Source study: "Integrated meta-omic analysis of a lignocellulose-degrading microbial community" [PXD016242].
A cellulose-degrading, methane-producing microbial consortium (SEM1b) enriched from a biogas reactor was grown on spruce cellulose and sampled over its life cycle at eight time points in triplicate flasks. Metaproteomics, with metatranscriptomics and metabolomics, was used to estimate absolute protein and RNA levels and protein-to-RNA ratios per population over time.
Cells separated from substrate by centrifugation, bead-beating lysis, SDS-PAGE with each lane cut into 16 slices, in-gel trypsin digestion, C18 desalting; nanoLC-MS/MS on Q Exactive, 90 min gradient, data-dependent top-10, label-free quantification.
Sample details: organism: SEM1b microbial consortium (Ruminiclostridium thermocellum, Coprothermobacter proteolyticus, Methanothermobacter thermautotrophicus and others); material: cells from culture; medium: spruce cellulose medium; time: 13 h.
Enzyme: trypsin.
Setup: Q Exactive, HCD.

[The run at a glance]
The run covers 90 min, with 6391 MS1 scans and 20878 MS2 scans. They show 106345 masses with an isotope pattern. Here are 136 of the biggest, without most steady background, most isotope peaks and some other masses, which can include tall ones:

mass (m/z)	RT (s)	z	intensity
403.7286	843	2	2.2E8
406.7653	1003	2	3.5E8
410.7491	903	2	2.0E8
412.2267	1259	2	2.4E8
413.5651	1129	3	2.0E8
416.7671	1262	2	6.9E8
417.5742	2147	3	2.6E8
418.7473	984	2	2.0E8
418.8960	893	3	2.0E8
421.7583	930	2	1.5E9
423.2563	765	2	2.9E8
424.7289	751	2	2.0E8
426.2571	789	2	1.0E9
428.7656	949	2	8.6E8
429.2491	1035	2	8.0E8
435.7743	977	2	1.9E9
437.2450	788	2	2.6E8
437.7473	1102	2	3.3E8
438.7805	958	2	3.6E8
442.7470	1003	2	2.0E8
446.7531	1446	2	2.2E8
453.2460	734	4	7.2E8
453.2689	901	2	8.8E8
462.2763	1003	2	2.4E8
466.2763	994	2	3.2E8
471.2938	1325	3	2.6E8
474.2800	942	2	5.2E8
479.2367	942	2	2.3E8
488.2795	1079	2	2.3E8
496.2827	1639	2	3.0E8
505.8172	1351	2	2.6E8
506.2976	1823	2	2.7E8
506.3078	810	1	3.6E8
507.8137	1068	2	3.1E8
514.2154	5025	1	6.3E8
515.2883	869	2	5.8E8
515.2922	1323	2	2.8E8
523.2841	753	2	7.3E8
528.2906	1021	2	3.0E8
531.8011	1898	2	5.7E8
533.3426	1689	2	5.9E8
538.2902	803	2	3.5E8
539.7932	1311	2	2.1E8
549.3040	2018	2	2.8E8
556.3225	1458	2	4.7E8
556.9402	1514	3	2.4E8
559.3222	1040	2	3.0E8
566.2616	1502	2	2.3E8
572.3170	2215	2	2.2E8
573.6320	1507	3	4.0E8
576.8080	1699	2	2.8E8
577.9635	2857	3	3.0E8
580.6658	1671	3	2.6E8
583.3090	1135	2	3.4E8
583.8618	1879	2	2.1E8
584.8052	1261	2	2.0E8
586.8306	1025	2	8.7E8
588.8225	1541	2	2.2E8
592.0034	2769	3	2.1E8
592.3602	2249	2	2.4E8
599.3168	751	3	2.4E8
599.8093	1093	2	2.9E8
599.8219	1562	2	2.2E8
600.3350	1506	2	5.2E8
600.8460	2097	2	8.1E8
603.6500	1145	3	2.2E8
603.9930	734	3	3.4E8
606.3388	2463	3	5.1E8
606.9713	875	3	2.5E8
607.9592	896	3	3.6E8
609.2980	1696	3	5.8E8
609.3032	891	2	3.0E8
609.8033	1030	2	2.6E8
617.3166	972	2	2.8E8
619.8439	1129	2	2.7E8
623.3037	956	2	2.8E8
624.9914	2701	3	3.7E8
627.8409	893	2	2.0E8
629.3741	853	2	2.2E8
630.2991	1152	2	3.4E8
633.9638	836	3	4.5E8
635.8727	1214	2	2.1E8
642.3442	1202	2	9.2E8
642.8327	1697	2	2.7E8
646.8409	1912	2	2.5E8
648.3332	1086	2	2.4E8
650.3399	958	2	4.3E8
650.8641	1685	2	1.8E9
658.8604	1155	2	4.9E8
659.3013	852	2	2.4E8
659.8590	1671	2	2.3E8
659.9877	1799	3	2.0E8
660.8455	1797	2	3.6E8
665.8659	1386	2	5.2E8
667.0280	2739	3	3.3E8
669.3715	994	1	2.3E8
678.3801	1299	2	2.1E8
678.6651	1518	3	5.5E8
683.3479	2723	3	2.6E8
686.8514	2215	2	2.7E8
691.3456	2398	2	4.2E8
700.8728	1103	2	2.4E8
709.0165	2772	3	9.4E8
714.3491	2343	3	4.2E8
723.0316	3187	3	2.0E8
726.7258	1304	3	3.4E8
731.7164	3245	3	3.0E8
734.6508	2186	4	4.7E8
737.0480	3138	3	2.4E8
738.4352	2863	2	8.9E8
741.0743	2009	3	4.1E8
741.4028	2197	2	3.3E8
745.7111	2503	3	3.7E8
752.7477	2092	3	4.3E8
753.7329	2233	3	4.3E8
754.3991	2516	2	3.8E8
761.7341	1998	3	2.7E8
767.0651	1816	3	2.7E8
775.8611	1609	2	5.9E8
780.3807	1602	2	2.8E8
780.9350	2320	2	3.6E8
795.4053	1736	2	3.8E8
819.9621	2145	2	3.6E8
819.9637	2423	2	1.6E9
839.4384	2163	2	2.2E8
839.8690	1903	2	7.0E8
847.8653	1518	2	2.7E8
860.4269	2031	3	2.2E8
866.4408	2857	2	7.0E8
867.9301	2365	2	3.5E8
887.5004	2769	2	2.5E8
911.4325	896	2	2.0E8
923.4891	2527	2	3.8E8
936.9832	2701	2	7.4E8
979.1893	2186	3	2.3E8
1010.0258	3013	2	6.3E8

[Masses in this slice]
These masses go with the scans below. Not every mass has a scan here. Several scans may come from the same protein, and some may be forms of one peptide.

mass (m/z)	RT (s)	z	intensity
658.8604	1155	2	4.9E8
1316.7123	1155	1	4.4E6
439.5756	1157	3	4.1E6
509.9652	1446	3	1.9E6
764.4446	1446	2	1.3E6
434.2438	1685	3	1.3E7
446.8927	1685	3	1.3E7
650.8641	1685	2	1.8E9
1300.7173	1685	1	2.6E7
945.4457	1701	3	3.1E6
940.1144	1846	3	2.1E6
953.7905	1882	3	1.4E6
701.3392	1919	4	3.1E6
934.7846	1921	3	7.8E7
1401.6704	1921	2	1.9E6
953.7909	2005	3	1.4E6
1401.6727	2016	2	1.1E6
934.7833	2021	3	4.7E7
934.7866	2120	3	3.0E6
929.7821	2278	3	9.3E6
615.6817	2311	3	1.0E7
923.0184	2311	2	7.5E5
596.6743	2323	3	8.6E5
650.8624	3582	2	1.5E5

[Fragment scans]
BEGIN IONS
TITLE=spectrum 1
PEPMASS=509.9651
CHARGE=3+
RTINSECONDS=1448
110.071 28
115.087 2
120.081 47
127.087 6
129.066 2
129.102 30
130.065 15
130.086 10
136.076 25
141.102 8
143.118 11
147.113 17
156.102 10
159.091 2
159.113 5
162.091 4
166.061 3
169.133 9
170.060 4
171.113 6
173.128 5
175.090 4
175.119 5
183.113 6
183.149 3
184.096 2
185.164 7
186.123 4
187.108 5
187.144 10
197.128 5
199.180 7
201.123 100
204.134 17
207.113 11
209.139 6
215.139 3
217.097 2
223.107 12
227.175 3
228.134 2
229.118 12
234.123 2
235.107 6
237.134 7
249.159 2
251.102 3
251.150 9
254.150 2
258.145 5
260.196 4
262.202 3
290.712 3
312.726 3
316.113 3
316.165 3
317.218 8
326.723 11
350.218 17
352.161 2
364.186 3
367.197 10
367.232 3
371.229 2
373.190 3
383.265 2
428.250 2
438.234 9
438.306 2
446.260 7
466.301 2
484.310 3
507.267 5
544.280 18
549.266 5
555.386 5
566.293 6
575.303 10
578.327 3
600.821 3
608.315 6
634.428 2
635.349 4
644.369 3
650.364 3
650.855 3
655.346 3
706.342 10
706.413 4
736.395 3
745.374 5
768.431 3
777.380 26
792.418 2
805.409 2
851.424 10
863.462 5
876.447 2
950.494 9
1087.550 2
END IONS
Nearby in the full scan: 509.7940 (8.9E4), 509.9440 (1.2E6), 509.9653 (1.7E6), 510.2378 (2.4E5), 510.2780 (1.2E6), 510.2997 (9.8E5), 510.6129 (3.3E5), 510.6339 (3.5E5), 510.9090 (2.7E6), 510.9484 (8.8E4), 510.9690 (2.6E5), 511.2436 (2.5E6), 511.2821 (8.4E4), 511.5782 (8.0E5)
What each peak is: y1-H2O = 129.102, y7 = 777.380, y1 = 147.113, b6 2+ = 326.723, y1-NH3 = 130.086, y6 = 706.342, y5 = 575.303, y3 = 317.218, y4 = 446.260, b5 = 555.386, y3 2+ = 159.113, y2 = 260.196, y12 2+ = 650.855, y4-H2O = 428.250, b6-H2O = 634.428, y8 = 876.447
Call: VKLITPVAMEEGLK
Probability correct: 0.99

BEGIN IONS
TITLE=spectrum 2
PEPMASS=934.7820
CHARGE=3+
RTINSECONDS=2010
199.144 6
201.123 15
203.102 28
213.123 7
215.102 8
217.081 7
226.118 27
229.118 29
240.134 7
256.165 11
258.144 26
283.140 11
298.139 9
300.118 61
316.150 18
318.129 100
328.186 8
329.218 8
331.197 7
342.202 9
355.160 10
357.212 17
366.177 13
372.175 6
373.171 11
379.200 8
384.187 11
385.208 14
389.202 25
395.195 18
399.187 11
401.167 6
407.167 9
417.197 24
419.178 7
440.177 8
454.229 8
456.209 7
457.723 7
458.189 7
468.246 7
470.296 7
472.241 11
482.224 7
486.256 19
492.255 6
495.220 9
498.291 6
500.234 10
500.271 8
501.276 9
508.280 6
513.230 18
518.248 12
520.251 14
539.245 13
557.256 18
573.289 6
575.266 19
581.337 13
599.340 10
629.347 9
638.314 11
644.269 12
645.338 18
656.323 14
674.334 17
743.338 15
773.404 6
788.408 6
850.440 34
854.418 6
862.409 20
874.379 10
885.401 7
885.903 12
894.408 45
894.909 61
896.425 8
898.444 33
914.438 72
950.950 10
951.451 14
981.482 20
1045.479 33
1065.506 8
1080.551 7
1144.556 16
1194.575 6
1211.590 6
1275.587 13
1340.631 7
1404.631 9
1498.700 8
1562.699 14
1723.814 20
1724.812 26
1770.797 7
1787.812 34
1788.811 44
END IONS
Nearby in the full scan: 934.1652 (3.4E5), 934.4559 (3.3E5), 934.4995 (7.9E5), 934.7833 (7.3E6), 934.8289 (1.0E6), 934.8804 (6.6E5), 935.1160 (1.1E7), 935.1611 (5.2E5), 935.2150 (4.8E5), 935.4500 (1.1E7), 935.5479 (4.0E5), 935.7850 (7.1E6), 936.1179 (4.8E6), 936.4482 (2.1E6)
What each peak is: b3 = 318.129, y8 = 914.438, b3-H2O = 300.118, y16 2+ isotope = 894.909, y16 2+ = 894.408, y16 isotope = 1788.811, y8-CH4SO = 850.440, y16 = 1787.812, y9 = 1045.479, internal-VE = 229.118, b2 = 203.102, internal-PQ = 226.118, internal-VTG = 258.144, y16-CH4SO isotope = 1724.812, a4 = 389.202, b4 = 417.197, y16-CH4SO = 1723.814, y16-CH4SO 2+ = 862.409, y9-CH4SO = 981.482, b6 = 575.266, internal-TDV = 316.150, b6-H2O = 557.256, y3 = 395.195, internal-PQGTE = 513.230, y5 = 645.338, b7 = 674.334, internal-VTGV = 357.212, y10 = 1144.556, y6-NH3 = 743.338, internal-VT = 201.123, b7-H2O = 656.323, y14 = 1562.699, internal-PGDHI = 520.251, y17 2+ isotope = 951.451, internal-GVVE = 385.208, y11 = 1275.587, internal-DHI = 366.177, y5-CH4SO = 581.337, internal-PQGTEM = 644.269, y16-NH3 2+ = 885.903, b5 = 518.248, internal-PQGT = 384.187, internal-DVTG = 373.171, b4-H2O = 399.187, internal-PQG = 283.140, internal-GVV = 256.165, y17 2+ = 950.950, b5-H2O = 500.234, internal-PGDH = 407.167, internal-TDV-H2O = 298.139, y12 = 1404.631, internal-VEL = 342.202, y14-CH4SO = 1498.700, internal-VVE = 328.186, y8-H2O = 896.425, internal-DV = 215.102, internal-TD = 217.081, internal-ELPQ = 468.246, y10-CH4SO = 1080.551, y3-CH4SO = 331.197, y8 2+ = 457.723, y16-H2O 2+ = 885.401, internal-VTG-H2O = 240.134, y12-CH4SO = 1340.631, y16-NH3 = 1770.797, y6-NH3 2+ = 372.175, y11-CH4SO = 1211.590, internal-VV = 199.144, b8 = 773.404, y4 = 508.280
Call: TTDVTGVVELPQGTEMVMPGDHITM[+15.9949]K
Probability correct: 0.99

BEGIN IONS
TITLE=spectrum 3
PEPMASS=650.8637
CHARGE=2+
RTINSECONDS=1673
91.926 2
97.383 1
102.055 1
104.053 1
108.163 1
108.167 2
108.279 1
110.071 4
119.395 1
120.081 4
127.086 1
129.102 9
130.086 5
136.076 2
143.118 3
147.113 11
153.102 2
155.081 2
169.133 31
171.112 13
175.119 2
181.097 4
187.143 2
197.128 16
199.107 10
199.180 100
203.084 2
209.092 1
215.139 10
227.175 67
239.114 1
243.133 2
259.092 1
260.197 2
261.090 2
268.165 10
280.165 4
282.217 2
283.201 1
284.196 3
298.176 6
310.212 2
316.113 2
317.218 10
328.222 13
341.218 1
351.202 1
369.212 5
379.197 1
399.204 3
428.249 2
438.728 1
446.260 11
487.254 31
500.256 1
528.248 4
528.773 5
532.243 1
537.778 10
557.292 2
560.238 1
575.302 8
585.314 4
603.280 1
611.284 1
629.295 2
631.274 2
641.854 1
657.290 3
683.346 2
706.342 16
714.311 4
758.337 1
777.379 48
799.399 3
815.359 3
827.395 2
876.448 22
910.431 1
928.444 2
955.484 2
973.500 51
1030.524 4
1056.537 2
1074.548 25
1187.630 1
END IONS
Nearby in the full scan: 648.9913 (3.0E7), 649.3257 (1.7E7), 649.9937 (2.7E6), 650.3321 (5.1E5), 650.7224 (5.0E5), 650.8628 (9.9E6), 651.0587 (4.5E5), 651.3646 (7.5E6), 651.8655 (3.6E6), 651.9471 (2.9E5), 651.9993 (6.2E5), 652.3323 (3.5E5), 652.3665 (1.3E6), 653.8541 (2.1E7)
Against scan 1, this peptide measures about 227.16 Da lighter. Recurring here: scan 1's y1, y2, y3, y4, y5, y6, y7 and y8. Moved by the same mass: scan 1's b5 to 328.222 (b3 here).
What each peak is: a2 = 199.180, b2 = 227.175, y9 = 973.500, y7 = 777.379, internal-PV-CO = 169.133, y9 2+ = 487.254, y10 = 1074.548, y8 = 876.448, internal-PV = 197.128, y6 = 706.342, b3 = 328.222, internal-VA = 171.112, y1 = 147.113, y4 = 446.260, y3 = 317.218, y10 2+ = 537.778, internal-PVA = 268.165, internal-IT = 215.139, internal-TP = 199.107, y1-H2O = 129.102, y5 = 575.302, internal-TPV = 298.176, y10-H2O 2+ = 528.773, y1-NH3 = 130.086, internal-TPVA = 369.212, internal-TP-H2O = 181.097, y11-H2O 2+ = 585.314, internal-PVAME = 528.248, internal-TPV-H2O = 280.165, internal-VA-CO = 143.118, internal-PVAM = 399.204, internal-PVAMEE = 657.290, y4-H2O = 428.249, y2 = 260.197, b3-H2O = 310.212, internal-IT-CO = 187.143, y10-H2O = 1056.537, y5-H2O = 557.292, internal-AM = 203.084, internal-EEG = 316.113, internal-ME = 261.090, y9-H2O = 955.484, prec-H2O 2+ = 641.854, Imm-M = 104.053, y11 = 1187.630, y8 2+ = 438.728, internal-EE = 259.092, Imm-E = 102.055
Call: LITPVAMEEGLK
Probability correct: 0.99

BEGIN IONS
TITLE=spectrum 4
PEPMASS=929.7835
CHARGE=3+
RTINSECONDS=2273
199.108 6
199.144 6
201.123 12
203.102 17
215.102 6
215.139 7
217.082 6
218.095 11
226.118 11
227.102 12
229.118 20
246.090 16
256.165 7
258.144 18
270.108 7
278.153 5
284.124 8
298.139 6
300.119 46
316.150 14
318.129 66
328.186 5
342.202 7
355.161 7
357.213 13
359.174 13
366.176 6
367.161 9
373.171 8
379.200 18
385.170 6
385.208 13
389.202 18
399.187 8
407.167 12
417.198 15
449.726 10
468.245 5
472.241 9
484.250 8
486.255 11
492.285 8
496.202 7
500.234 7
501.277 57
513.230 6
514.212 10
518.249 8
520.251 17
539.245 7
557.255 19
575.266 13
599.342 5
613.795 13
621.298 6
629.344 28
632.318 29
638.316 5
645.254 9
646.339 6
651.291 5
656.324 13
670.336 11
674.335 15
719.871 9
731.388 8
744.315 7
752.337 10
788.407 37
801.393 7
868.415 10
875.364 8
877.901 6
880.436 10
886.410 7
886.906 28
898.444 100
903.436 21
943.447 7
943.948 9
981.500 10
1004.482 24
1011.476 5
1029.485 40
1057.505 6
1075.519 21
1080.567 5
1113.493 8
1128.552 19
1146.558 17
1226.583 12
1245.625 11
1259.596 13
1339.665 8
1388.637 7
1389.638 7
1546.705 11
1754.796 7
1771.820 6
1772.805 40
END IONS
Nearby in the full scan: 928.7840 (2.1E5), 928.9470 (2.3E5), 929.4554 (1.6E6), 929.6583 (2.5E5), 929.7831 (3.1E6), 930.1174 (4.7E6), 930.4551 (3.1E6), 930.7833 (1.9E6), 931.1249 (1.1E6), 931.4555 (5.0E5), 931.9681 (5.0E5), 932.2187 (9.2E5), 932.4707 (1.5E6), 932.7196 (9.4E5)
Against scan 2, the neutral mass is about 15.00 Da lighter. Recurring here: scan 2's b2, b3, b4, b5, b6 and b7. Shifted by that mass, divided by the ion's charge: scan 2's y16 to 1772.805, y16 2+ to 886.906, y17 2+ to 943.447.
What each peak is: y8 = 898.444, b3 = 318.129, b3-H2O = 300.119, y9 = 1029.485, y16 = 1772.805, y5 = 629.344, y16 2+ = 886.906, internal-VE = 229.118, y10 = 1128.552, b6-H2O = 557.255, y3 = 379.200, internal-VTG = 258.144, a4 = 389.202, b2 = 203.102, internal-PGDHI = 520.251, b4 = 417.198, b7 = 674.335, internal-TDV = 316.150, b6 = 575.266, y11 = 1259.596, internal-VTGV = 357.213, internal-GVVE = 385.208, b7-H2O = 656.324, internal-VT = 201.123, internal-PQ[+0.9840] = 227.102, internal-PGDH = 407.167, y14 = 1546.705, internal-PQ[+0.9840]GTE = 514.212, y8 2+ = 449.726, y8-H2O = 880.436, internal-PQ[+0.9840]GTEM = 645.254, y17 2+ isotope = 943.948, internal-DVTG = 373.171, b4-H2O = 399.187, internal-PQ[+0.9840]G = 284.124, y4 = 492.285, b5 = 518.249, internal-GVV = 256.165, internal-IT = 215.139, y12 isotope = 1389.638, y12 = 1388.637, internal-VEL = 342.202, b5-H2O = 500.234, internal-PGD = 270.108, y7 = 801.393, y17 2+ = 943.447, y16-H2O = 1754.796, internal-TDV-H2O = 298.139, y19 2+ = 1057.505, internal-PQ[+0.9840]GT = 385.170, y16-H2O 2+ = 877.901, internal-TD = 217.082, internal-DV = 215.102, a7 = 646.339, y11-H2O 2+ = 621.298, internal-PQ[+0.9840]-CO = 199.108, internal-VV = 199.144, internal-DHI = 366.176, internal-VVE = 328.186, y9-H2O = 1011.476, y2 = 278.153
Call: TTDVTGVVELPQ[+0.9840]GTEMVMPGDHITMK
Probability correct: 0.95

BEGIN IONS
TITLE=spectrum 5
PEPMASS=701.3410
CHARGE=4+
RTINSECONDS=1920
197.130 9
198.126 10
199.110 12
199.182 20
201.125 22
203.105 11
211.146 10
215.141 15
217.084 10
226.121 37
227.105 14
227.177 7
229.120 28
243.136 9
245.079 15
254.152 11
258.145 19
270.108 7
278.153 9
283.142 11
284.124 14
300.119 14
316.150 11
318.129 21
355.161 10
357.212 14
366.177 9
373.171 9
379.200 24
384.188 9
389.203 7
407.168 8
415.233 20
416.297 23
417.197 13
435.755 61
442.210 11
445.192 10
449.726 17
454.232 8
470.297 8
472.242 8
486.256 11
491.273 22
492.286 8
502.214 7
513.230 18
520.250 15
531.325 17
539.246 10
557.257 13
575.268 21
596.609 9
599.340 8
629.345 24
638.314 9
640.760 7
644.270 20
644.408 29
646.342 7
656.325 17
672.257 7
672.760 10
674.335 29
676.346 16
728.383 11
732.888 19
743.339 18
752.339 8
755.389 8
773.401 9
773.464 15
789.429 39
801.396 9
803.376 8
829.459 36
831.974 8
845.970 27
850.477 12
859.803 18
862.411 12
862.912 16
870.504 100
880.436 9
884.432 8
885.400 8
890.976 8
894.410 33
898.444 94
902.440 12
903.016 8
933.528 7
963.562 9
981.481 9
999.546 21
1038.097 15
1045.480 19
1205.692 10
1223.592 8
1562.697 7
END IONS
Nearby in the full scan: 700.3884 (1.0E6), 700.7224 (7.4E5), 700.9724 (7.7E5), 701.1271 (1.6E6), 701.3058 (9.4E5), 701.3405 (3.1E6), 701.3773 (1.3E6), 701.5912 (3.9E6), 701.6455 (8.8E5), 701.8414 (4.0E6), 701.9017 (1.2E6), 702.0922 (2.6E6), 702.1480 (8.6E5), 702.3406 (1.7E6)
Same neutral mass as scan 2, at another charge, but 2 min earlier. A modification may sit on another residue here, which would move the fragments between the two sites. Shared peaks include scan 2's b3, b4, b6, b7, b8, y9, y14 and y16 2+.
What each peak is: y8 = 898.444, y16 2+ = 894.410, b7 = 674.335, y3 = 379.200, y5 = 629.345, b6 = 575.268, b3 = 318.129, internal-PQGTEM = 644.270, y9 = 1045.480, internal-VTG = 258.145, internal-PQGTE = 513.230, y8 2+ = 449.726, b7-H2O = 656.325, y16-CH4SO 2+ isotope = 862.912, internal-PGDHI = 520.250, internal-VTGV = 357.212, b3-H2O = 300.119, b6-H2O = 557.257, b4 = 417.197, y16-CH4SO 2+ = 862.411, b9 = 902.440, internal-TDV = 316.150, b2 = 203.105, internal-PQG = 283.142, b8 = 773.401, y16 3+ = 596.609, internal-PQGT = 384.188, y7 = 801.396, y8-H2O = 880.436, y9-CH4SO = 981.481, y2 = 278.153, internal-DVTG = 373.171, internal-DHI = 366.177, b9-H2O = 884.432, y4 = 492.286, b8-H2O = 755.389, y16-H2O 2+ = 885.400, internal-PGDH = 407.168, a7 = 646.342, internal-PGD = 270.108, y14 = 1562.697, a4 = 389.203
Call: TTDVTGVVELPQGTEMVM[+15.9949]PGDHITMK
Probability correct: 0.95

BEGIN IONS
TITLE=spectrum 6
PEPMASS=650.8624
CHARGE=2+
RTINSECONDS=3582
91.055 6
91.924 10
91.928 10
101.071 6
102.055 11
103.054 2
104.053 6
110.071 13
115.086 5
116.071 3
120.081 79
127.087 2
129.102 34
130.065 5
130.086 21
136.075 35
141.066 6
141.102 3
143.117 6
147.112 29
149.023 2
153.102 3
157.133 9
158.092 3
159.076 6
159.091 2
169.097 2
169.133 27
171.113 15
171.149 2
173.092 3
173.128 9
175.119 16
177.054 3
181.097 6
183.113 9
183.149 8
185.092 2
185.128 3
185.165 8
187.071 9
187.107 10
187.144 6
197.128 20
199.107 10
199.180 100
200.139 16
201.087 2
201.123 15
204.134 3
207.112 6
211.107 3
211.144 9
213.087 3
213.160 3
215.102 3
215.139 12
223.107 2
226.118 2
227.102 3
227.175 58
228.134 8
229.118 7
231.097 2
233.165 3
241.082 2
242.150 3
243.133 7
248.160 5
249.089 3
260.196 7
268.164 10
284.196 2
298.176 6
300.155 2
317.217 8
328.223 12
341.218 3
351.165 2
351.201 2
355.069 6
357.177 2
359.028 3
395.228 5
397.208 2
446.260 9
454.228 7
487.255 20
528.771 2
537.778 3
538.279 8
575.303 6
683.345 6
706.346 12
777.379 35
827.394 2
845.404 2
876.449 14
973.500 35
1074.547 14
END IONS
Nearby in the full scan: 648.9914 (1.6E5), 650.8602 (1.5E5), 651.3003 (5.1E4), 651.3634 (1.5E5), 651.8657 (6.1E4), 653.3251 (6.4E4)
The same precursor as scan 3, but 32 min later. The peaks in common include scan 3's y5, y6, y7, y8, y9, y9 2+, y10 and y10 2+.
What each peak is: a2 = 199.180, b2 = 227.175, y7 = 777.379, y9 = 973.500, y1-H2O = 129.102, y1 = 147.112, y1-NH3 = 130.086, y9 2+ = 487.255, y10 = 1074.547, y8 = 876.449, y6 = 706.346, b3 = 328.223, Imm-E = 102.055, internal-PVA = 268.164, y4 = 446.260, y3 = 317.217, y2 = 260.196, Imm-M = 104.053, y5 = 575.303, internal-TPV = 298.176, y10 2+ = 537.778, internal-EGL = 300.155, y10-H2O 2+ = 528.771
Call: LITPVAMEEGLK
Probability correct: 0.99

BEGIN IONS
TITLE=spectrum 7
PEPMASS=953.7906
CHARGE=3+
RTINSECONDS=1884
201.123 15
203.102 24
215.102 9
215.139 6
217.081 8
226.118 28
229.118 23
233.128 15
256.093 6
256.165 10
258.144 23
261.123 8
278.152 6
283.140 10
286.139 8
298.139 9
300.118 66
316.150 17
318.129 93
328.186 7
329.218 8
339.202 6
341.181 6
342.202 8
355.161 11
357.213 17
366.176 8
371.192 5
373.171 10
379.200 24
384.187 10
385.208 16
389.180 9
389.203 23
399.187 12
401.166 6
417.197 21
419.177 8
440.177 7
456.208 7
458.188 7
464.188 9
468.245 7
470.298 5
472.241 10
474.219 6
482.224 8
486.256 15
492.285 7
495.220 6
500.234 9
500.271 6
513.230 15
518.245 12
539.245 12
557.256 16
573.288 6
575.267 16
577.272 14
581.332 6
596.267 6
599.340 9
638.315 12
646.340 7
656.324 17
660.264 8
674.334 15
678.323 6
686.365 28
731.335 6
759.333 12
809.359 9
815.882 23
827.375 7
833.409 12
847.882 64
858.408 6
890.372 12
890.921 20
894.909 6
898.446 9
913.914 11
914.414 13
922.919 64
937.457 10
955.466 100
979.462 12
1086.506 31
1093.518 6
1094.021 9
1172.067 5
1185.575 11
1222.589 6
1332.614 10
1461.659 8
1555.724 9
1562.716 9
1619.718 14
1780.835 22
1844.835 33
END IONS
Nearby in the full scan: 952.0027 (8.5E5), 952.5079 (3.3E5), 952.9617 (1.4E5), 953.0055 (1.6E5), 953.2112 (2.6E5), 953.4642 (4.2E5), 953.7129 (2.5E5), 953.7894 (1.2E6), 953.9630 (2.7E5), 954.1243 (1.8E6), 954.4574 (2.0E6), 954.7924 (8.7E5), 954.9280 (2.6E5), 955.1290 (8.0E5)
Against scan 5, the neutral mass is about 57.02 Da heavier. Shared peaks include scan 5's b2, b3, b4, b6, b7, y2, y3 and y4. Shifted by that mass, divided by the ion's charge: scan 5's y5 to 686.365, y7 to 858.408, y8 to 955.466, y14 to 1619.718, y16 2+ to 922.919.
What each peak is: y8 = 955.466, b3 = 318.129, b3-H2O = 300.118, y16 2+ = 922.919, y16 = 1844.835, y9 = 1086.506, internal-PQ = 226.118, y5 = 686.365, b2 = 203.102, y3 = 379.200, internal-VTG = 258.144, a4 = 389.203, internal-VE = 229.118, y16-CH4SO = 1780.835, b4 = 417.197, y16-CH4SO 2+ = 890.921, b7-H2O = 656.324, internal-TDV = 316.150, internal-VTGV = 357.213, b6 = 575.267, internal-GVVE = 385.208, b6-H2O = 557.256, internal-PQGTE = 513.230, internal-VT = 201.123, b7 = 674.334, y14 = 1619.718, internal-PGDH[+57.0215]I = 577.272, y16-NH3 2+ = 914.414, b4-H2O = 399.187, y17 2+ = 979.462, b5 = 518.245, y10 = 1185.575, y16-H2O 2+ = 913.914, y8-H2O = 937.457, internal-PQGT = 384.187, internal-PQG = 283.140, internal-DVTG = 373.171, internal-GVV = 256.165, y11 = 1332.614, internal-PGDH[+57.0215] = 464.188, b5-H2O = 500.234, internal-DV = 215.102, y14-CH4SO = 1555.724, internal-TDV-H2O = 298.139, y19 2+ isotope = 1094.021, internal-VEL = 342.202, y12 = 1461.659, internal-TD = 217.081, internal-PQGTEM[+15.9949] = 660.264, y2-NH3 = 261.123, internal-VVE = 328.186, internal-ELPQ = 468.245, y4 = 492.285, a7 = 646.340, internal-PGDH[+57.0215]IT = 678.323, internal-IT = 215.139, y19 2+ = 1093.518, y7 = 858.408, y12 2+ = 731.335, y2 = 278.152, internal-LPQ = 339.202
Call: TTDVTGVVELPQGTEM[+15.9949]VMPGDH[+57.0215]ITMK
Probability correct: 0.90

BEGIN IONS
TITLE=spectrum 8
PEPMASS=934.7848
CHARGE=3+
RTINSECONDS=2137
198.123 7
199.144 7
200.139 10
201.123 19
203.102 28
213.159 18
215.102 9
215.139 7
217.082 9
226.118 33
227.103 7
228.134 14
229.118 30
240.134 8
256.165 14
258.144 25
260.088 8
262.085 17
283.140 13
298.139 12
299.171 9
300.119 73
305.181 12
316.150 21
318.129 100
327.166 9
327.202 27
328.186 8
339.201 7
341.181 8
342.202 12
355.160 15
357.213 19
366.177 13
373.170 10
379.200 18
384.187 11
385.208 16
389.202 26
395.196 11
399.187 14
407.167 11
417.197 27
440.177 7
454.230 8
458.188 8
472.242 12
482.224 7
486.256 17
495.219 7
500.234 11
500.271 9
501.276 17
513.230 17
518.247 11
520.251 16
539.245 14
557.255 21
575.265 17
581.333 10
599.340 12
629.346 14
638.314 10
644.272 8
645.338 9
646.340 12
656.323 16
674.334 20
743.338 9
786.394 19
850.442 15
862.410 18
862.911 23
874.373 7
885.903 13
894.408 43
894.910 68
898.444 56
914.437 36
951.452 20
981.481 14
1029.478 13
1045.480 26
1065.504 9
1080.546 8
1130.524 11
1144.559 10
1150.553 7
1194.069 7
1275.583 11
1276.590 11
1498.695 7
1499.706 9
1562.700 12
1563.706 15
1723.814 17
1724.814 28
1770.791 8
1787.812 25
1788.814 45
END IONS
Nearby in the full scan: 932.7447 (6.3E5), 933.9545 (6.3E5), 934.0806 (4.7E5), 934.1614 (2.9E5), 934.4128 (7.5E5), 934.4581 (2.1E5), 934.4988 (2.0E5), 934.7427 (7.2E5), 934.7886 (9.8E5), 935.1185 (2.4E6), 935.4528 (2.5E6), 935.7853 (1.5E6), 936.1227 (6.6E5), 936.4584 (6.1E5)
Same neutral mass as scan 5, at another charge, but 4 min later. A modification may sit on another residue here, which would move the fragments between the two sites. Shared peaks include scan 5's b2, b3, b4, b6, b7, y9, y14 and y16 2+.
What each peak is: b3 = 318.129, b3-H2O = 300.119, y16 2+ isotope = 894.910, y16 isotope = 1788.814, y16 2+ = 894.408, y8 = 914.437, b2 = 203.102, y16-CH4SO isotope = 1724.814, b4 = 417.197, a4 = 389.202, y9 = 1045.480, y16 = 1787.812, internal-VTG = 258.144, y16-CH4SO 2+ isotope = 862.911, internal-TDV = 316.150, b6-H2O = 557.255, b7 = 674.334, internal-VTGV = 357.213, y16-CH4SO 2+ = 862.410, b6 = 575.265, internal-PQGTE = 513.230, y16-CH4SO = 1723.814, b7-H2O = 656.323, internal-GVVE = 385.208, internal-PGDHI = 520.251, y14 isotope = 1563.706, y8-CH4SO = 850.442, y9-CH4SO = 981.481, b4-H2O = 399.187, internal-GVV = 256.165, internal-PQG = 283.140, internal-DHI = 366.177, y16-NH3 2+ = 885.903, internal-TDV-H2O = 298.139, y14 = 1562.700, internal-VEL = 342.202, a7 = 646.340, internal-PGDH = 407.167, y3 = 395.196, y11 isotope = 1276.590, b5-H2O = 500.234, internal-PQGT = 384.187, b5 = 518.247, y11 = 1275.583, internal-DVTG = 373.170, y6-NH3 = 743.338, y14-CH4SO isotope = 1499.706, y5 = 645.338, internal-VVE = 328.186, internal-VTG-H2O = 240.134, y16-NH3 = 1770.791, internal-PQGTEM = 644.272, y10-CH4SO = 1080.546, y14-CH4SO = 1498.695, internal-LPQ = 339.201
Call: TTDVTGVVELPQGTEMVMPGDHITM[+15.9949]K
Probability correct: 0.60
Close rivals: TTDVTGVVELPQGTEMVM[+15.9949]PGDHITMK (prob. 0.30)
Too few site-determining ions to place the modification firmly.

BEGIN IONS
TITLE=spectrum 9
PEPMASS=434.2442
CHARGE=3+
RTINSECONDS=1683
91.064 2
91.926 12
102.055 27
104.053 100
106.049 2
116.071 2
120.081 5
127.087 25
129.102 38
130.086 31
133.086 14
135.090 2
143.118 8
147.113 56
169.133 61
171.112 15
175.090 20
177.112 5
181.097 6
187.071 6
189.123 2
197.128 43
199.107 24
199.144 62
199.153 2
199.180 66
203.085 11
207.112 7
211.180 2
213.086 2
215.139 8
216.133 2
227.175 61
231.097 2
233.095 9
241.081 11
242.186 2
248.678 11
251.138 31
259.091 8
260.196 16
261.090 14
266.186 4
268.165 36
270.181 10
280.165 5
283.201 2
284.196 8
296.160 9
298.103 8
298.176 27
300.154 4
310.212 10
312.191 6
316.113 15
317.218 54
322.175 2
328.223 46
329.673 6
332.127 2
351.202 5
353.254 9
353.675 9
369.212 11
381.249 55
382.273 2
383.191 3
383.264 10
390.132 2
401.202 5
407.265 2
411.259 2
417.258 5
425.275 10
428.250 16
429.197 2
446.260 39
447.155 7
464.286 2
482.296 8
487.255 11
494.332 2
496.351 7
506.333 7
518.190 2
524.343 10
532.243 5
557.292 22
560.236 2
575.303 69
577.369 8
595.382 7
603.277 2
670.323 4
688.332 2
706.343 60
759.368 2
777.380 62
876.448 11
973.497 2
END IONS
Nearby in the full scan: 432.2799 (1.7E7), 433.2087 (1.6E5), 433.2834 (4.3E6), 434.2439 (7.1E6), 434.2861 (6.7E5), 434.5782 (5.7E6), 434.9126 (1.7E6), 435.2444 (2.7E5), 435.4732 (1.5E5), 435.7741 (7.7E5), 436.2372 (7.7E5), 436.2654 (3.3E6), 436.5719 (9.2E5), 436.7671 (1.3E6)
Same neutral mass as scan 6, at another charge, but 32 min earlier. The peaks in common include that scan's y3, y4, y5, y6, y7, y8, y9 and y9 2+.
What each peak is: Imm-M = 104.053, y5 = 575.303, a2 = 199.180, y7 = 777.380, internal-PV-CO = 169.133, b2 = 227.175, y6 = 706.343, y1 = 147.113, y3 = 317.218, b3 = 328.223, internal-PV = 197.128, y4 = 446.260, y1-H2O = 129.102, internal-PVA = 268.165, y1-NH3 = 130.086, Imm-E = 102.055, internal-TPV = 298.176, internal-TP = 199.107, y5-H2O = 557.292, internal-AM-CO = 175.090, y4-H2O = 428.250, y2 = 260.196, internal-VA = 171.112, internal-EEG = 316.113, internal-ME = 261.090, internal-TPVA = 369.212, internal-AM = 203.085, y9 2+ = 487.255, internal-EE-H2O = 241.081, y8 = 876.448, b4 = 425.275, b5 = 524.343, b3-H2O = 310.212, internal-ME-CO = 233.095, y6 2+ = 353.675, internal-EE = 259.091, b6-H2O = 577.369, internal-EEG-H2O = 298.103, internal-VA-CO = 143.118, internal-IT = 215.139, b5-H2O = 506.333, internal-MEEG = 447.155, b6 = 595.382, a5 = 496.351, internal-EG = 187.071, internal-ITP = 312.191, internal-TP-H2O = 181.097, internal-TPV-H2O = 280.165, internal-EGL = 300.154, internal-EE-CO = 231.097, internal-EEGL = 429.197, y6-H2O = 688.332, y2-H2O = 242.186, b4-H2O = 407.265, internal-AME = 332.127, internal-ITPV = 411.259, y9 = 973.497, internal-MEE = 390.132, y7-H2O = 759.368
Call: LITPVAMEEGLK
Probability correct: 0.99

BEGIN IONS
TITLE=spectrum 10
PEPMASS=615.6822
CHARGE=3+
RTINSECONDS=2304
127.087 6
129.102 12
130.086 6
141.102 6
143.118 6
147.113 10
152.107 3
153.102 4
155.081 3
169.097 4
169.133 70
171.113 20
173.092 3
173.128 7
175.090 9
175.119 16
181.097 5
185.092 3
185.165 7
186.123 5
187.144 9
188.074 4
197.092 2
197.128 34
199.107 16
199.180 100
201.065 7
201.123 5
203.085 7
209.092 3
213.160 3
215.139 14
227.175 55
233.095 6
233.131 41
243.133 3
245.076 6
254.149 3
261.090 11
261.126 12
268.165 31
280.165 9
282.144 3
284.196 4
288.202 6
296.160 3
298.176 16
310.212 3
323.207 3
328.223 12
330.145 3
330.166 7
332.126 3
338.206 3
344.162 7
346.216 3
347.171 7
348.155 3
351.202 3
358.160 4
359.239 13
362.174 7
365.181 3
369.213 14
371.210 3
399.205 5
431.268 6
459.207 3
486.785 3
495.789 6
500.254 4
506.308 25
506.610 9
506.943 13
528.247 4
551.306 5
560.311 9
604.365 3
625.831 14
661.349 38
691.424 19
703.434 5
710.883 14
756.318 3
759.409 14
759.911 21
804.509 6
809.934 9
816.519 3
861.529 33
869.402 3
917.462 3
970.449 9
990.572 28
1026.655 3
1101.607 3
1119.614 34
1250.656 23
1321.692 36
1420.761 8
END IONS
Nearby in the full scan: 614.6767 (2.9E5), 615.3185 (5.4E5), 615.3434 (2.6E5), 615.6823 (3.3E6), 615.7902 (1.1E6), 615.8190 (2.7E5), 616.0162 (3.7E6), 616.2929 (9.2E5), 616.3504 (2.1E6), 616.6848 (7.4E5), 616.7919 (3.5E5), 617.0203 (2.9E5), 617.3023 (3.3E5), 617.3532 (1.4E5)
Against scan 3, this peptide measures about 544.31 Da heavier. Recurring here: scan 3's b2 and b3. Moved by the same mass: scan 3's y1 to 691.424 (y5 here), y2 to 804.509 (y6 here), y3 to 861.529 (y7 here), y4 to 990.572 (y8 here), y5 to 1119.614 (y9 here).
What each peak is: a2 = 199.180, internal-PV-CO = 169.133, b2 = 227.175, y11 2+ = 661.349, y11 = 1321.692, internal-PV = 197.128, y9 = 1119.614, y7 = 861.529, internal-PVA = 268.165, y8 = 990.572, y4 = 506.308, y10 = 1250.656, y13 2+ isotope = 759.911, internal-VA = 171.113, y5 = 691.424, internal-TPV = 298.176, internal-TP = 199.107, y1 = 175.119, y13 2+ = 759.409, y10 2+ = 625.831, y12 2+ = 710.883, internal-TPVA = 369.213, internal-IT = 215.139, y13 3+ isotope = 506.943, y3 = 359.239, b3 = 328.223, internal-ME = 261.090, y13 3+ = 506.610, internal-IT-CO = 187.144, y14 2+ = 809.934, internal-TPV-H2O = 280.165, y9 2+ = 560.311, internal-AM-CO = 175.090, y12 = 1420.761, internal-AM = 203.085, y8 2+ = 495.789, internal-VA-CO = 143.118, y7 2+ = 431.268, internal-ME-CO = 233.095, y6 = 804.509, y2 = 288.202, internal-TP-H2O = 181.097, y9-H2O 2+ = 551.306, internal-PVAM = 399.205, internal-PVAME = 528.247, internal-AME = 332.126, b3-H2O = 310.212, y5 2+ = 346.216, y8-H2O 2+ = 486.785, y9-H2O = 1101.607
Call: LITPVAMEEGLK[+57.0215]FAIR
Probability correct: 0.90

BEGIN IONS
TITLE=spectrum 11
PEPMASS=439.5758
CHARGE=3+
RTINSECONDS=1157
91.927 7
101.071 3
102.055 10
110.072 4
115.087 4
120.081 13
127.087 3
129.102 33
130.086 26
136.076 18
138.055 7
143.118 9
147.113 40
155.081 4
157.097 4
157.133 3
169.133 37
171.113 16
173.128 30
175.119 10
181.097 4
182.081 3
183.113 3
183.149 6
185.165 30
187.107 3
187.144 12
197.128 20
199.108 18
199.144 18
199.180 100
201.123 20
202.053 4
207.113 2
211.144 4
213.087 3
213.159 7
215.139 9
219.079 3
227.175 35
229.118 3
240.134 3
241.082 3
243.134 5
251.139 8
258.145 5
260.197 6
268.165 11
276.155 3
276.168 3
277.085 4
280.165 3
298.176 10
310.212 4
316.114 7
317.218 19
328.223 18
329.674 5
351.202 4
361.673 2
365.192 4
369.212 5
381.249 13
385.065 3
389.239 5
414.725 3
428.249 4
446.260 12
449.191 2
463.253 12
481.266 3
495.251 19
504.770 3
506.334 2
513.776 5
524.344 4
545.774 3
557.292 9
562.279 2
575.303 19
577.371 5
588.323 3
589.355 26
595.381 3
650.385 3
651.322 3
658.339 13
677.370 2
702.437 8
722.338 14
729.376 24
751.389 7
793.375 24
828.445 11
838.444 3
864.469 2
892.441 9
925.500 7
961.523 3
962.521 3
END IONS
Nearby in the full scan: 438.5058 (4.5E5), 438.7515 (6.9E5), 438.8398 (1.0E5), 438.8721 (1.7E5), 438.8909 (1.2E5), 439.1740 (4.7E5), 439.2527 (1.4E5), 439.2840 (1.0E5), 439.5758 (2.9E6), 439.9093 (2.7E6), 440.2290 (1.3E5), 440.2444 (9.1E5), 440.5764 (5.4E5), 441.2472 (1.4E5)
Against scan 3, this peptide measures about 15.99 Da heavier. Recurring here: that scan's b2, b3, y1, y2, y3, y4 and y5. Moved by the same mass, divided by the ion's charge: scan 3's y6 to 722.338, y7 to 793.375, y8 to 892.441, y9 2+ to 495.251, y10 2+ to 545.774.
What each peak is: a2 = 199.180, y1 = 147.113, b2 = 227.175, y1-H2O = 129.102, y1-NH3 = 130.086, y7-CH4SO = 729.376, y7 = 793.375, y3 = 317.218, y9 2+ = 495.251, y5 = 575.303, b3 = 328.223, y6 = 722.338, y6-CH4SO = 658.339, y9-CH4SO 2+ = 463.253, y4 = 446.260, y8-CH4SO = 828.445, internal-PVA = 268.165, internal-TPV = 298.176, Imm-E = 102.055, y5-H2O = 557.292, y8 = 892.441, internal-EEG = 316.114, y9-CH4SO = 925.500, y2 = 260.197, y10-CH4SO 2+ = 513.776, internal-TPVA = 369.212, y6-CH4SO 2+ = 329.674, b6-H2O = 577.371, y4-H2O = 428.249, b3-H2O = 310.212, b5 = 524.344, internal-TPV-H2O = 280.165, b6 = 595.381, y10 2+ = 545.774, b5-H2O = 506.334, y6 2+ = 361.673
Call: LITPVAM[+15.9949]EEGLK
Probability correct: 0.99

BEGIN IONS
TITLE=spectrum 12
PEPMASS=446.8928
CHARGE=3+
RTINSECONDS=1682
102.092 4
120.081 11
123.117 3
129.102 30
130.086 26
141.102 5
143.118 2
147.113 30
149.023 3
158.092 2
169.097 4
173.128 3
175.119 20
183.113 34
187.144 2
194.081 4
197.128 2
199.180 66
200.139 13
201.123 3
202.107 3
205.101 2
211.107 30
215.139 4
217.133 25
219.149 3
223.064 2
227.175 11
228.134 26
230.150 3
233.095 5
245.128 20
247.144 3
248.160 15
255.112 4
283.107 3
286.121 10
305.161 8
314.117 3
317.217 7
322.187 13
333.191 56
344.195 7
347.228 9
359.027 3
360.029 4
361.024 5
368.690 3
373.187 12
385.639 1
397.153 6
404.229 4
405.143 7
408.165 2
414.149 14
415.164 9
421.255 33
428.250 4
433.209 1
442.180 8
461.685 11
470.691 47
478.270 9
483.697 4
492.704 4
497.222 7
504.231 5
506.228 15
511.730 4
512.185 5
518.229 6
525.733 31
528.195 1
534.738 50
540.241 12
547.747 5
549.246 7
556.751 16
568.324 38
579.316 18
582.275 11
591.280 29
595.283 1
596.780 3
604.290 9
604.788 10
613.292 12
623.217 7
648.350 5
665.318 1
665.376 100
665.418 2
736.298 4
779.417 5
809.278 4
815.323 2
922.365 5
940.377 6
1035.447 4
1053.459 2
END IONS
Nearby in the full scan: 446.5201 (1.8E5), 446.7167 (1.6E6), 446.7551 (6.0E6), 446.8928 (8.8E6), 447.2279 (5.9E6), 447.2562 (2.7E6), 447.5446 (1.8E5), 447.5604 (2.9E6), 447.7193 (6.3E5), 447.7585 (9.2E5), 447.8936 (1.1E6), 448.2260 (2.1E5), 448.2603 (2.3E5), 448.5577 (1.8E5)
Relative to scan 3, this peptide measures about 37.94 Da heavier. Shared peaks include that scan's b2, y1 and y3. Shifted by that mass, divided by the ion's charge: that scan's y7 to 815.323, y9 2+ to 506.228, y10 2+ to 556.751.
What each peak is: a2 = 199.180, y1-H2O = 129.102, y1 = 147.113, y1-NH3 = 130.086, y10 2+ = 556.751, y9 2+ = 506.228, y11 2+ = 613.292, b2 = 227.175, y11-H2O 2+ isotope = 604.788, y11-H2O 2+ = 604.290, y3 = 317.217, y9-H2O 2+ = 497.222, y10-H2O 2+ = 547.747, y4-H2O = 428.250, y7 2+ = 408.165, y7 = 815.323
Call: LITPVAMEEGLK + a calcium ion in place of two protons (+37.947 Da) (site open)
Probability correct: 0.90

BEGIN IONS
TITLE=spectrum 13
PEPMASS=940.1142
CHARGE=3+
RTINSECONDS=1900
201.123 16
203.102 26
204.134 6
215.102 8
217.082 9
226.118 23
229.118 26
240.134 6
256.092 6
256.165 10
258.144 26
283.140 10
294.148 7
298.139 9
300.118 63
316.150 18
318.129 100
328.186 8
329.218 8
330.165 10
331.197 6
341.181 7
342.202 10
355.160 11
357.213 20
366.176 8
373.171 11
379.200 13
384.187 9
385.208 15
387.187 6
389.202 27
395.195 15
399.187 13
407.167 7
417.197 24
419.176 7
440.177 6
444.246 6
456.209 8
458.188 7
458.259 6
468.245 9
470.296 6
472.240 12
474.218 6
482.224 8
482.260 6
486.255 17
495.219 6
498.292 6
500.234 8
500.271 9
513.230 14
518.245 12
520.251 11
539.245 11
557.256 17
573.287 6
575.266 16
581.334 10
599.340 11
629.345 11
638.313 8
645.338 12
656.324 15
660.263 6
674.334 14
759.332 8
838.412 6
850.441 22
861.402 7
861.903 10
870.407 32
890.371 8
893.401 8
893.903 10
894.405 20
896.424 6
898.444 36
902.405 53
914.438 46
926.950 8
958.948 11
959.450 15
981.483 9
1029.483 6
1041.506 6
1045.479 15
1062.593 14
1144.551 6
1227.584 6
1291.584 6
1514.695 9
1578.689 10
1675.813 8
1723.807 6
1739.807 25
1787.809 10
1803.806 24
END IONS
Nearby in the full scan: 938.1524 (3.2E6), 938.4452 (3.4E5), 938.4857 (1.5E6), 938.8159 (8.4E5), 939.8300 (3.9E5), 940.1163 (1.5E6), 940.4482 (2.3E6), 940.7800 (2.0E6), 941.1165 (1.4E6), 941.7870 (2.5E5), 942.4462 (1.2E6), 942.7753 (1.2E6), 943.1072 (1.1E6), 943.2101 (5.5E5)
Relative to scan 5, this peptide measures about 15.99 Da heavier. The peaks in common include that scan's b2, b3, b4, b6, b7 and y9. Shifted by that mass: scan 5's y2 to 294.148, y3 to 395.195, y5 to 645.338, y8 to 914.438, y14 to 1578.689.
What each peak is: b3 = 318.129, b3-H2O = 300.118, y16 2+ = 902.405, y8 = 914.438, y16-CH4SO 2+ = 870.407, a4 = 389.202, b2 = 203.102, internal-VTG = 258.144, y16-CH4SO = 1739.807, y16 = 1803.806, b4 = 417.197, y8-CH4SO = 850.441, internal-VTGV = 357.213, y16-H2O 2+ 2nd isotope = 894.405, internal-TDV = 316.150, b6-H2O = 557.256, b6 = 575.266, y3 = 395.195, internal-GVVE = 385.208, y9 = 1045.479, y17 2+ isotope = 959.450, b7-H2O = 656.324, b7 = 674.334, internal-PQGTE = 513.230, b4-H2O = 399.187, y5 = 645.338, b5 = 518.245, internal-DVTG = 373.171, y17 2+ = 958.948, internal-PGDHI = 520.251, internal-VEL = 342.202, internal-GVV = 256.165, y16-H2O 2+ isotope = 893.903, internal-PQG = 283.140, y14 = 1578.689, internal-TDV-H2O = 298.139, y9-CH4SO = 981.483, y14-CH4SO = 1514.695, internal-PQGT = 384.187, internal-ELPQ = 468.245, y17-CH4SO 2+ = 926.950, b5-H2O = 500.234, internal-VVE = 328.186, internal-DHI = 366.176, y16-H2O 2+ = 893.401, internal-PGDH = 407.167, y2 = 294.148, internal-VTG-H2O = 240.134, y11-CH4SO = 1227.584, y10 = 1144.551, internal-PQGTEM[+15.9949] = 660.263, y11 = 1291.584, y3-CH4SO = 331.197, y8-H2O = 896.424
Call: TTDVTGVVELPQGTEM[+15.9949]VMPGDHITM[+15.9949]K
Probability correct: 0.98

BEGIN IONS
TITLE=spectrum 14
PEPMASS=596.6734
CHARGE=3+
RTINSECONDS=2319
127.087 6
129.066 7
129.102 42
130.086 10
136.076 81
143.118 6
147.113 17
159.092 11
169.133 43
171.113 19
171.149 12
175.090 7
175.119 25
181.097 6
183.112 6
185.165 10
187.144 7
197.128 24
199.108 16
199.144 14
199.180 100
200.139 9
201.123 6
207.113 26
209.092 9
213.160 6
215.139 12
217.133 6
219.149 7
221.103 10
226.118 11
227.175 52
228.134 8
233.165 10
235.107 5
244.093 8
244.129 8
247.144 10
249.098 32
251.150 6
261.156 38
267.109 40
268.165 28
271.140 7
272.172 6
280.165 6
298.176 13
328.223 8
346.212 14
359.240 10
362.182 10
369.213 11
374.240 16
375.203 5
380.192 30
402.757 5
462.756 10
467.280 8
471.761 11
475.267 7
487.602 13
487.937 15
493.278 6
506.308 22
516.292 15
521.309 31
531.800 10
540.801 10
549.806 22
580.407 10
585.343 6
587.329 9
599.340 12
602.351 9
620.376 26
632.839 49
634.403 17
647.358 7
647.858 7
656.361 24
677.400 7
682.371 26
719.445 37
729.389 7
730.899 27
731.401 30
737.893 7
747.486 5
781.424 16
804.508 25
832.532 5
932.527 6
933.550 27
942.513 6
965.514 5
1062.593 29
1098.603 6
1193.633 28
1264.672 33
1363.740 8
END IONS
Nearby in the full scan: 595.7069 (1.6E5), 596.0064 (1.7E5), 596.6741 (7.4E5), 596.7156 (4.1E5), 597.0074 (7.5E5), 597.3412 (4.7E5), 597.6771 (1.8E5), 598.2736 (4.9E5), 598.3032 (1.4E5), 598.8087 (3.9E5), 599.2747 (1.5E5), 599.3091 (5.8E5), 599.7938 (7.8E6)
Against scan 10, this peptide measures about 57.03 Da lighter. Recurring here: scan 10's b2, b3, y1, y3 and y4. Shifted by that mass, divided by the ion's charge: that scan's y5 to 634.403, y6 to 747.486, y7 to 804.508, y7 2+ to 402.757, y8 to 933.550.
What each peak is: a2 = 199.180, b2 = 227.175, y11 2+ = 632.839, y11 = 1264.672, y13 2+ isotope = 731.401, y9 = 1062.593, internal-PVA = 268.165, y10 = 1193.633, y13 2+ = 730.899, y8 = 933.550, y12 2+ = 682.371, y1 = 175.119, y7 = 804.508, y4 = 506.308, y5 = 634.403, y14 2+ = 781.424, y13 3+ isotope = 487.937, internal-TPV = 298.176, y13 3+ = 487.602, internal-TPVA = 369.213, y9 2+ = 531.800, y3 = 359.240, b3 = 328.223, y8 2+ = 467.280, y12 = 1363.740, internal-TPV-H2O = 280.165, y6 = 747.486, y7 2+ = 402.757
Call: LITPVAMEEGLKFAIR
Probability correct: 0.99

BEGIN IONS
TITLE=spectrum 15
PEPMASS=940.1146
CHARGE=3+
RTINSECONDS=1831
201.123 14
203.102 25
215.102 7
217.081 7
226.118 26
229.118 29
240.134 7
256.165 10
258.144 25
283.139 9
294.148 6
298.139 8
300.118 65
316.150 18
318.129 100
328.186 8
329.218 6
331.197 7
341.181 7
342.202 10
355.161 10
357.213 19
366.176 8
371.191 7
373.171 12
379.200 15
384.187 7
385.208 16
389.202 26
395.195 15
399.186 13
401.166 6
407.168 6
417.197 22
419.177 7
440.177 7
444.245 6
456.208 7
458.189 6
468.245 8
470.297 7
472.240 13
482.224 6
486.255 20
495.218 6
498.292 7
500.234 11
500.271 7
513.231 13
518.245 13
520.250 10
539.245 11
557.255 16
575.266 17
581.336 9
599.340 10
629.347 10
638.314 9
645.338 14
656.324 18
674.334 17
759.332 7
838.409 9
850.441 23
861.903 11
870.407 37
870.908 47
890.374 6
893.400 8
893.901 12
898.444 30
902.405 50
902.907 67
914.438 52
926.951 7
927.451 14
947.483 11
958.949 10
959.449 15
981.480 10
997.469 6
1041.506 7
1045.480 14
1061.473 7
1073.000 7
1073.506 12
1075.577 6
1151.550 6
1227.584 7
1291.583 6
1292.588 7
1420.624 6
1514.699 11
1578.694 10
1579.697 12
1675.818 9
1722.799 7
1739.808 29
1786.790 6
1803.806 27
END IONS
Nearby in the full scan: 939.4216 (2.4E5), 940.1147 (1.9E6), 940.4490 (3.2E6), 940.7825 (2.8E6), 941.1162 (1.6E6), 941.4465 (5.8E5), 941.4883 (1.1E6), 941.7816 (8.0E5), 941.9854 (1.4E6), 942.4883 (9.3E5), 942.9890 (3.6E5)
The same precursor as scan 13. Recurring here: that scan's y5, y8, y9, y11, y14, y16, y16 2+ and y17 2+.
What each peak is: b3 = 318.129, y16 2+ isotope = 902.907, b3-H2O = 300.118, y8 = 914.438, y16 2+ = 902.405, y16-CH4SO 2+ isotope = 870.908, y16-CH4SO 2+ = 870.407, y16-CH4SO = 1739.808, y16 = 1803.806, a4 = 389.202, b2 = 203.102, internal-VTG = 258.144, y8-CH4SO = 850.441, b4 = 417.197, internal-VTGV = 357.213, b7-H2O = 656.324, internal-TDV = 316.150, b6 = 575.266, b7 = 674.334, internal-GVVE = 385.208, b6-H2O = 557.255, y17 2+ isotope = 959.449, y3 = 395.195, y17-CH4SO 2+ isotope = 927.451, y5 = 645.338, y9 = 1045.480, internal-PQGTE = 513.231, b4-H2O = 399.186, b5 = 518.245, y16-H2O 2+ isotope = 893.901, y19 2+ isotope = 1073.506, internal-DVTG = 373.171, y14 isotope = 1579.697, y14-CH4SO = 1514.699, b5-H2O = 500.234, internal-PGDHI = 520.250, y17 2+ = 958.949, internal-GVV = 256.165, internal-VEL = 342.202, y14 = 1578.694, y9-CH4SO = 981.480, y5-CH4SO = 581.336, internal-PQG = 283.139, internal-TDV-H2O = 298.139, y16-H2O 2+ = 893.400, internal-ELPQ = 468.245, internal-VVE = 328.186, internal-DHI = 366.176, internal-PQGT = 384.187, y3-CH4SO = 331.197, y17-CH4SO 2+ = 926.951, y11-CH4SO = 1227.584, internal-VTG-H2O = 240.134, y11 isotope = 1292.588, y19 2+ = 1073.000, y16-NH3 = 1786.790, internal-PGDH = 407.168, y11 = 1291.583, y2 = 294.148, y12 = 1420.624
Call: TTDVTGVVELPQGTEM[+15.9949]VMPGDHITM[+15.9949]K
Probability correct: 0.65
Close rivals: TTDVTGVVELPQGTEMVM[+15.9949]PGDHITM[+15.9949]K (prob. 0.35)
Too few site-determining ions to place the modification firmly.

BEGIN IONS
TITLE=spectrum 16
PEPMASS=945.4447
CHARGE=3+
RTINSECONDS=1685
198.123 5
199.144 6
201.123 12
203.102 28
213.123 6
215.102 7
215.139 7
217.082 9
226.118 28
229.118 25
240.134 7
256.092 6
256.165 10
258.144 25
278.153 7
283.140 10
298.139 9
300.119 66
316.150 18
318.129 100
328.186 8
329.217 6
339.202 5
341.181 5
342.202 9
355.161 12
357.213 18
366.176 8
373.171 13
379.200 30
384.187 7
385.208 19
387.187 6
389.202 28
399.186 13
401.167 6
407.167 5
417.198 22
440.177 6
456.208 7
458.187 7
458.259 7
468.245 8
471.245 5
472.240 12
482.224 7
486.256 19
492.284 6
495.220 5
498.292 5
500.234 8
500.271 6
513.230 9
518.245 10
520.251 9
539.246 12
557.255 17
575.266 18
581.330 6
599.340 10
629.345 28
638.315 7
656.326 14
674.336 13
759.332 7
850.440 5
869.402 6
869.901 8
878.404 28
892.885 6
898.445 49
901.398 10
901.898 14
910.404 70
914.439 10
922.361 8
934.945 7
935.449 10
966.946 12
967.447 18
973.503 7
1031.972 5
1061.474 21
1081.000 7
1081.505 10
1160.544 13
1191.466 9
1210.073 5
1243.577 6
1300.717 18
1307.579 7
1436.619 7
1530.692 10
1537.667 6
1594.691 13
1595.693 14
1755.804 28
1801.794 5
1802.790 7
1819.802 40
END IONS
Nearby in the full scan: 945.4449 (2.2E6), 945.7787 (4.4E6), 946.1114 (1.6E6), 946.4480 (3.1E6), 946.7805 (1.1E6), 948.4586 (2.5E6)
Relative to scan 13, this peptide measures about 15.99 Da heavier. The peaks in common include scan 13's b2, b3, b4, b5, b6 and b7. Moved by the same mass: that scan's y9 to 1061.474, y10 to 1160.544, y11 to 1307.579, y14 to 1594.691, y16 to 1819.802.
What each peak is: b3 = 318.129, y16 2+ = 910.404, b3-H2O = 300.119, y8 = 898.445, y16 = 1819.802, y3 = 379.200, y16-CH4SO = 1755.804, b2 = 203.102, a4 = 389.202, internal-PQ = 226.118, y16-CH4SO 2+ = 878.404, y5 = 629.345, internal-VE = 229.118, internal-VTG = 258.144, b4 = 417.198, y9 = 1061.474, internal-GVVE = 385.208, internal-VTGV = 357.213, internal-TDV = 316.150, y17 2+ isotope = 967.447, b6 = 575.266, b6-H2O = 557.255, y14 isotope = 1595.693, y16-NH3 2+ = 901.898, b7-H2O = 656.326, internal-DVTG = 373.171, y10 = 1160.544, y14 = 1594.691, b7 = 674.336, b4-H2O = 399.186, internal-VT = 201.123, y17 2+ = 966.946, y19 2+ isotope = 1081.505, internal-GVV = 256.165, internal-PQG = 283.140, y17-CH4SO 2+ isotope = 935.449, b5 = 518.245, y16-H2O 2+ = 901.398, y14-CH4SO = 1530.692, internal-VEL = 342.202, internal-TDV-H2O = 298.139, internal-TD = 217.082, internal-PGDHI = 520.251, internal-PQGTE = 513.230, internal-DHI = 366.176, b5-H2O = 500.234, internal-ELPQ = 468.245, internal-VVE = 328.186, internal-PQGT = 384.187, internal-DV = 215.102, y19 2+ = 1081.000, internal-IT = 215.139, internal-VTG-H2O = 240.134, y16-H2O isotope = 1802.790, y17-CH4SO 2+ = 934.945, y11 = 1307.579, y12 = 1436.619, y2 = 278.153, y4 = 492.284, internal-VV = 199.144, y13 = 1537.667, y11-CH4SO = 1243.577, internal-PGDH = 407.167, y16-H2O = 1801.794, internal-LPQ = 339.202, internal-PQ-CO = 198.123
Call: TTDVTGVVELPQGTEM[+15.9949]VM[+31.9898]PGDHITMK
Probability correct: 0.90

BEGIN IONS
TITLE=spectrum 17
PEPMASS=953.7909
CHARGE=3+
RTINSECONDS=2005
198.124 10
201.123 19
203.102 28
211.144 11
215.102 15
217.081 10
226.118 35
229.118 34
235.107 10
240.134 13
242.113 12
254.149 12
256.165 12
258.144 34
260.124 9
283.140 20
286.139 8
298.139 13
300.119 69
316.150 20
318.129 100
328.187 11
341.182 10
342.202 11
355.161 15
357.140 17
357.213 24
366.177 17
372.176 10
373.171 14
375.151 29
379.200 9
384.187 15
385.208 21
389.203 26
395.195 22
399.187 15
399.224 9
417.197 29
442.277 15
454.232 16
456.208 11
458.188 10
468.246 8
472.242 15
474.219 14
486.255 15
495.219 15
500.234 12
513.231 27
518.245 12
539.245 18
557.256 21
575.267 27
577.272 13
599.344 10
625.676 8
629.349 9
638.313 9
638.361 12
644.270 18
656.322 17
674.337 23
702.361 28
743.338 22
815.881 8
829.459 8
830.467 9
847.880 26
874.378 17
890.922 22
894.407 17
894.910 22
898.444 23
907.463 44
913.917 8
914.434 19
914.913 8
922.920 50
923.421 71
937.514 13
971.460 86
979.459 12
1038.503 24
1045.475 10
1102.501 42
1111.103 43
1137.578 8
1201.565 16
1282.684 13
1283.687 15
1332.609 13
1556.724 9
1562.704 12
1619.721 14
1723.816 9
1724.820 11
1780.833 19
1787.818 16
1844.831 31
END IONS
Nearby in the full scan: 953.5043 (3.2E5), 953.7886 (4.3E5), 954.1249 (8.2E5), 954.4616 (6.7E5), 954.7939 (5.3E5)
The same precursor as scan 7, but 2 min later. A modification may sit on another residue here, which would move the fragments between the two sites. The peaks in common include scan 7's b5, b6, b7, y11, y14, y16, y16 2+ and y17 2+.
What each peak is: b3 = 318.129, y8 = 971.460, y16 2+ isotope = 923.421, b3-H2O = 300.119, y16 2+ = 922.920, y8-CH4SO = 907.463, y9 = 1102.501, internal-VTG = 258.144, y16 = 1844.831, b4 = 417.197, y5 = 702.361, b2 = 203.102, internal-PQGTE = 513.231, b6 = 575.267, a4 = 389.203, y9-CH4SO = 1038.503, internal-VTGV = 357.213, b7 = 674.337, y16-CH4SO 2+ = 890.922, y3 = 395.195, b6-H2O = 557.256, internal-GVVE = 385.208, internal-PQG = 283.140, internal-TDV = 316.150, y16-CH4SO = 1780.833, internal-PQGTEM = 644.270, b7-H2O = 656.322, y10 = 1201.565, b4-H2O = 399.187, internal-PQGT = 384.187, y14 = 1619.721, internal-DVTG = 373.171, internal-TDV-H2O = 298.139, internal-PGDH[+57.0215]I = 577.272, internal-VTG-H2O = 240.134, y11 = 1332.609, internal-GVV = 256.165, b5 = 518.245, y5-CH4SO = 638.361, b5-H2O = 500.234, y13 = 1562.704, y17 2+ = 979.459, internal-VEL = 342.202, internal-VVE = 328.187, internal-ELPQ = 468.246, y10-CH4SO = 1137.578, y16-H2O 2+ = 913.917
Call: TTDVTGVVELPQGTEMVMPGDH[+57.0215]ITM[+15.9949]K
Probability correct: 0.70
Close rivals: none of these (prob. 0.30)

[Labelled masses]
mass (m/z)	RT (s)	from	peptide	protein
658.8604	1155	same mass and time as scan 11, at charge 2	LITPVAM[+15.9949]EEGLK	tuf
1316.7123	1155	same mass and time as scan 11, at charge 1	LITPVAM[+15.9949]EEGLK	tuf
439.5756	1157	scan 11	LITPVAM[+15.9949]EEGLK	tuf
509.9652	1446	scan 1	VKLITPVAMEEGLK	tuf
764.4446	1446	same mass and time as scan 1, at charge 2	VKLITPVAMEEGLK	tuf
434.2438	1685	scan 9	LITPVAMEEGLK	tuf
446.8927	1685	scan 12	LITPVAMEEGLK + a calcium ion in place of two protons (+37.947 Da) (site open)	tuf
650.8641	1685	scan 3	LITPVAMEEGLK	tuf
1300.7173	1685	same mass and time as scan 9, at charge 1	LITPVAMEEGLK	tuf
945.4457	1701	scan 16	TTDVTGVVELPQGTEM[+15.9949]VM[+31.9898]PGDHITMK	tuf
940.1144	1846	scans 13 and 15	TTDVTGVVELPQGTEM[+15.9949]VMPGDHITM[+15.9949]K	tuf
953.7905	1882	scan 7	TTDVTGVVELPQGTEM[+15.9949]VMPGDH[+57.0215]ITMK	tuf
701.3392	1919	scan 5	TTDVTGVVELPQGTEMVM[+15.9949]PGDHITMK	tuf
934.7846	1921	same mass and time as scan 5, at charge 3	TTDVTGVVELPQGTEMVM[+15.9949]PGDHITMK	tuf
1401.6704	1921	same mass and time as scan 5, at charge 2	TTDVTGVVELPQGTEMVM[+15.9949]PGDHITMK	tuf
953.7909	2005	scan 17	TTDVTGVVELPQGTEMVMPGDH[+57.0215]ITM[+15.9949]K (uncertain)	tuf, if the peptide is right
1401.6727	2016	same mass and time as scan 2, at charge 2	TTDVTGVVELPQGTEMVMPGDHITM[+15.9949]K	tuf
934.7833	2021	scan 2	TTDVTGVVELPQGTEMVMPGDHITM[+15.9949]K	tuf
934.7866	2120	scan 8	TTDVTGVVELPQGTEMVMPGDHITM[+15.9949]K (site uncertain)	tuf
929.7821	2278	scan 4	TTDVTGVVELPQ[+0.9840]GTEMVMPGDHITMK	tuf
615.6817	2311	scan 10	LITPVAMEEGLK[+57.0215]FAIR	tuf
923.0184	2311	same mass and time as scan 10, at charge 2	LITPVAMEEGLK[+57.0215]FAIR	tuf
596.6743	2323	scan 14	LITPVAMEEGLKFAIR	tuf
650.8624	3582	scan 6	LITPVAMEEGLK	tuf

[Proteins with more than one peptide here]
- Scans 1, 2, 3, 4, 5, 6, 7, 8, 9, 10, 11, 12, 13, 14, 15 and 16: 4 peptides of Elongation factor Tu (tuf, A3DJ00, Acetivibrio thermocellus). These scans cover residues 341-384 of its 400 residues. Scan 17 may belong here too.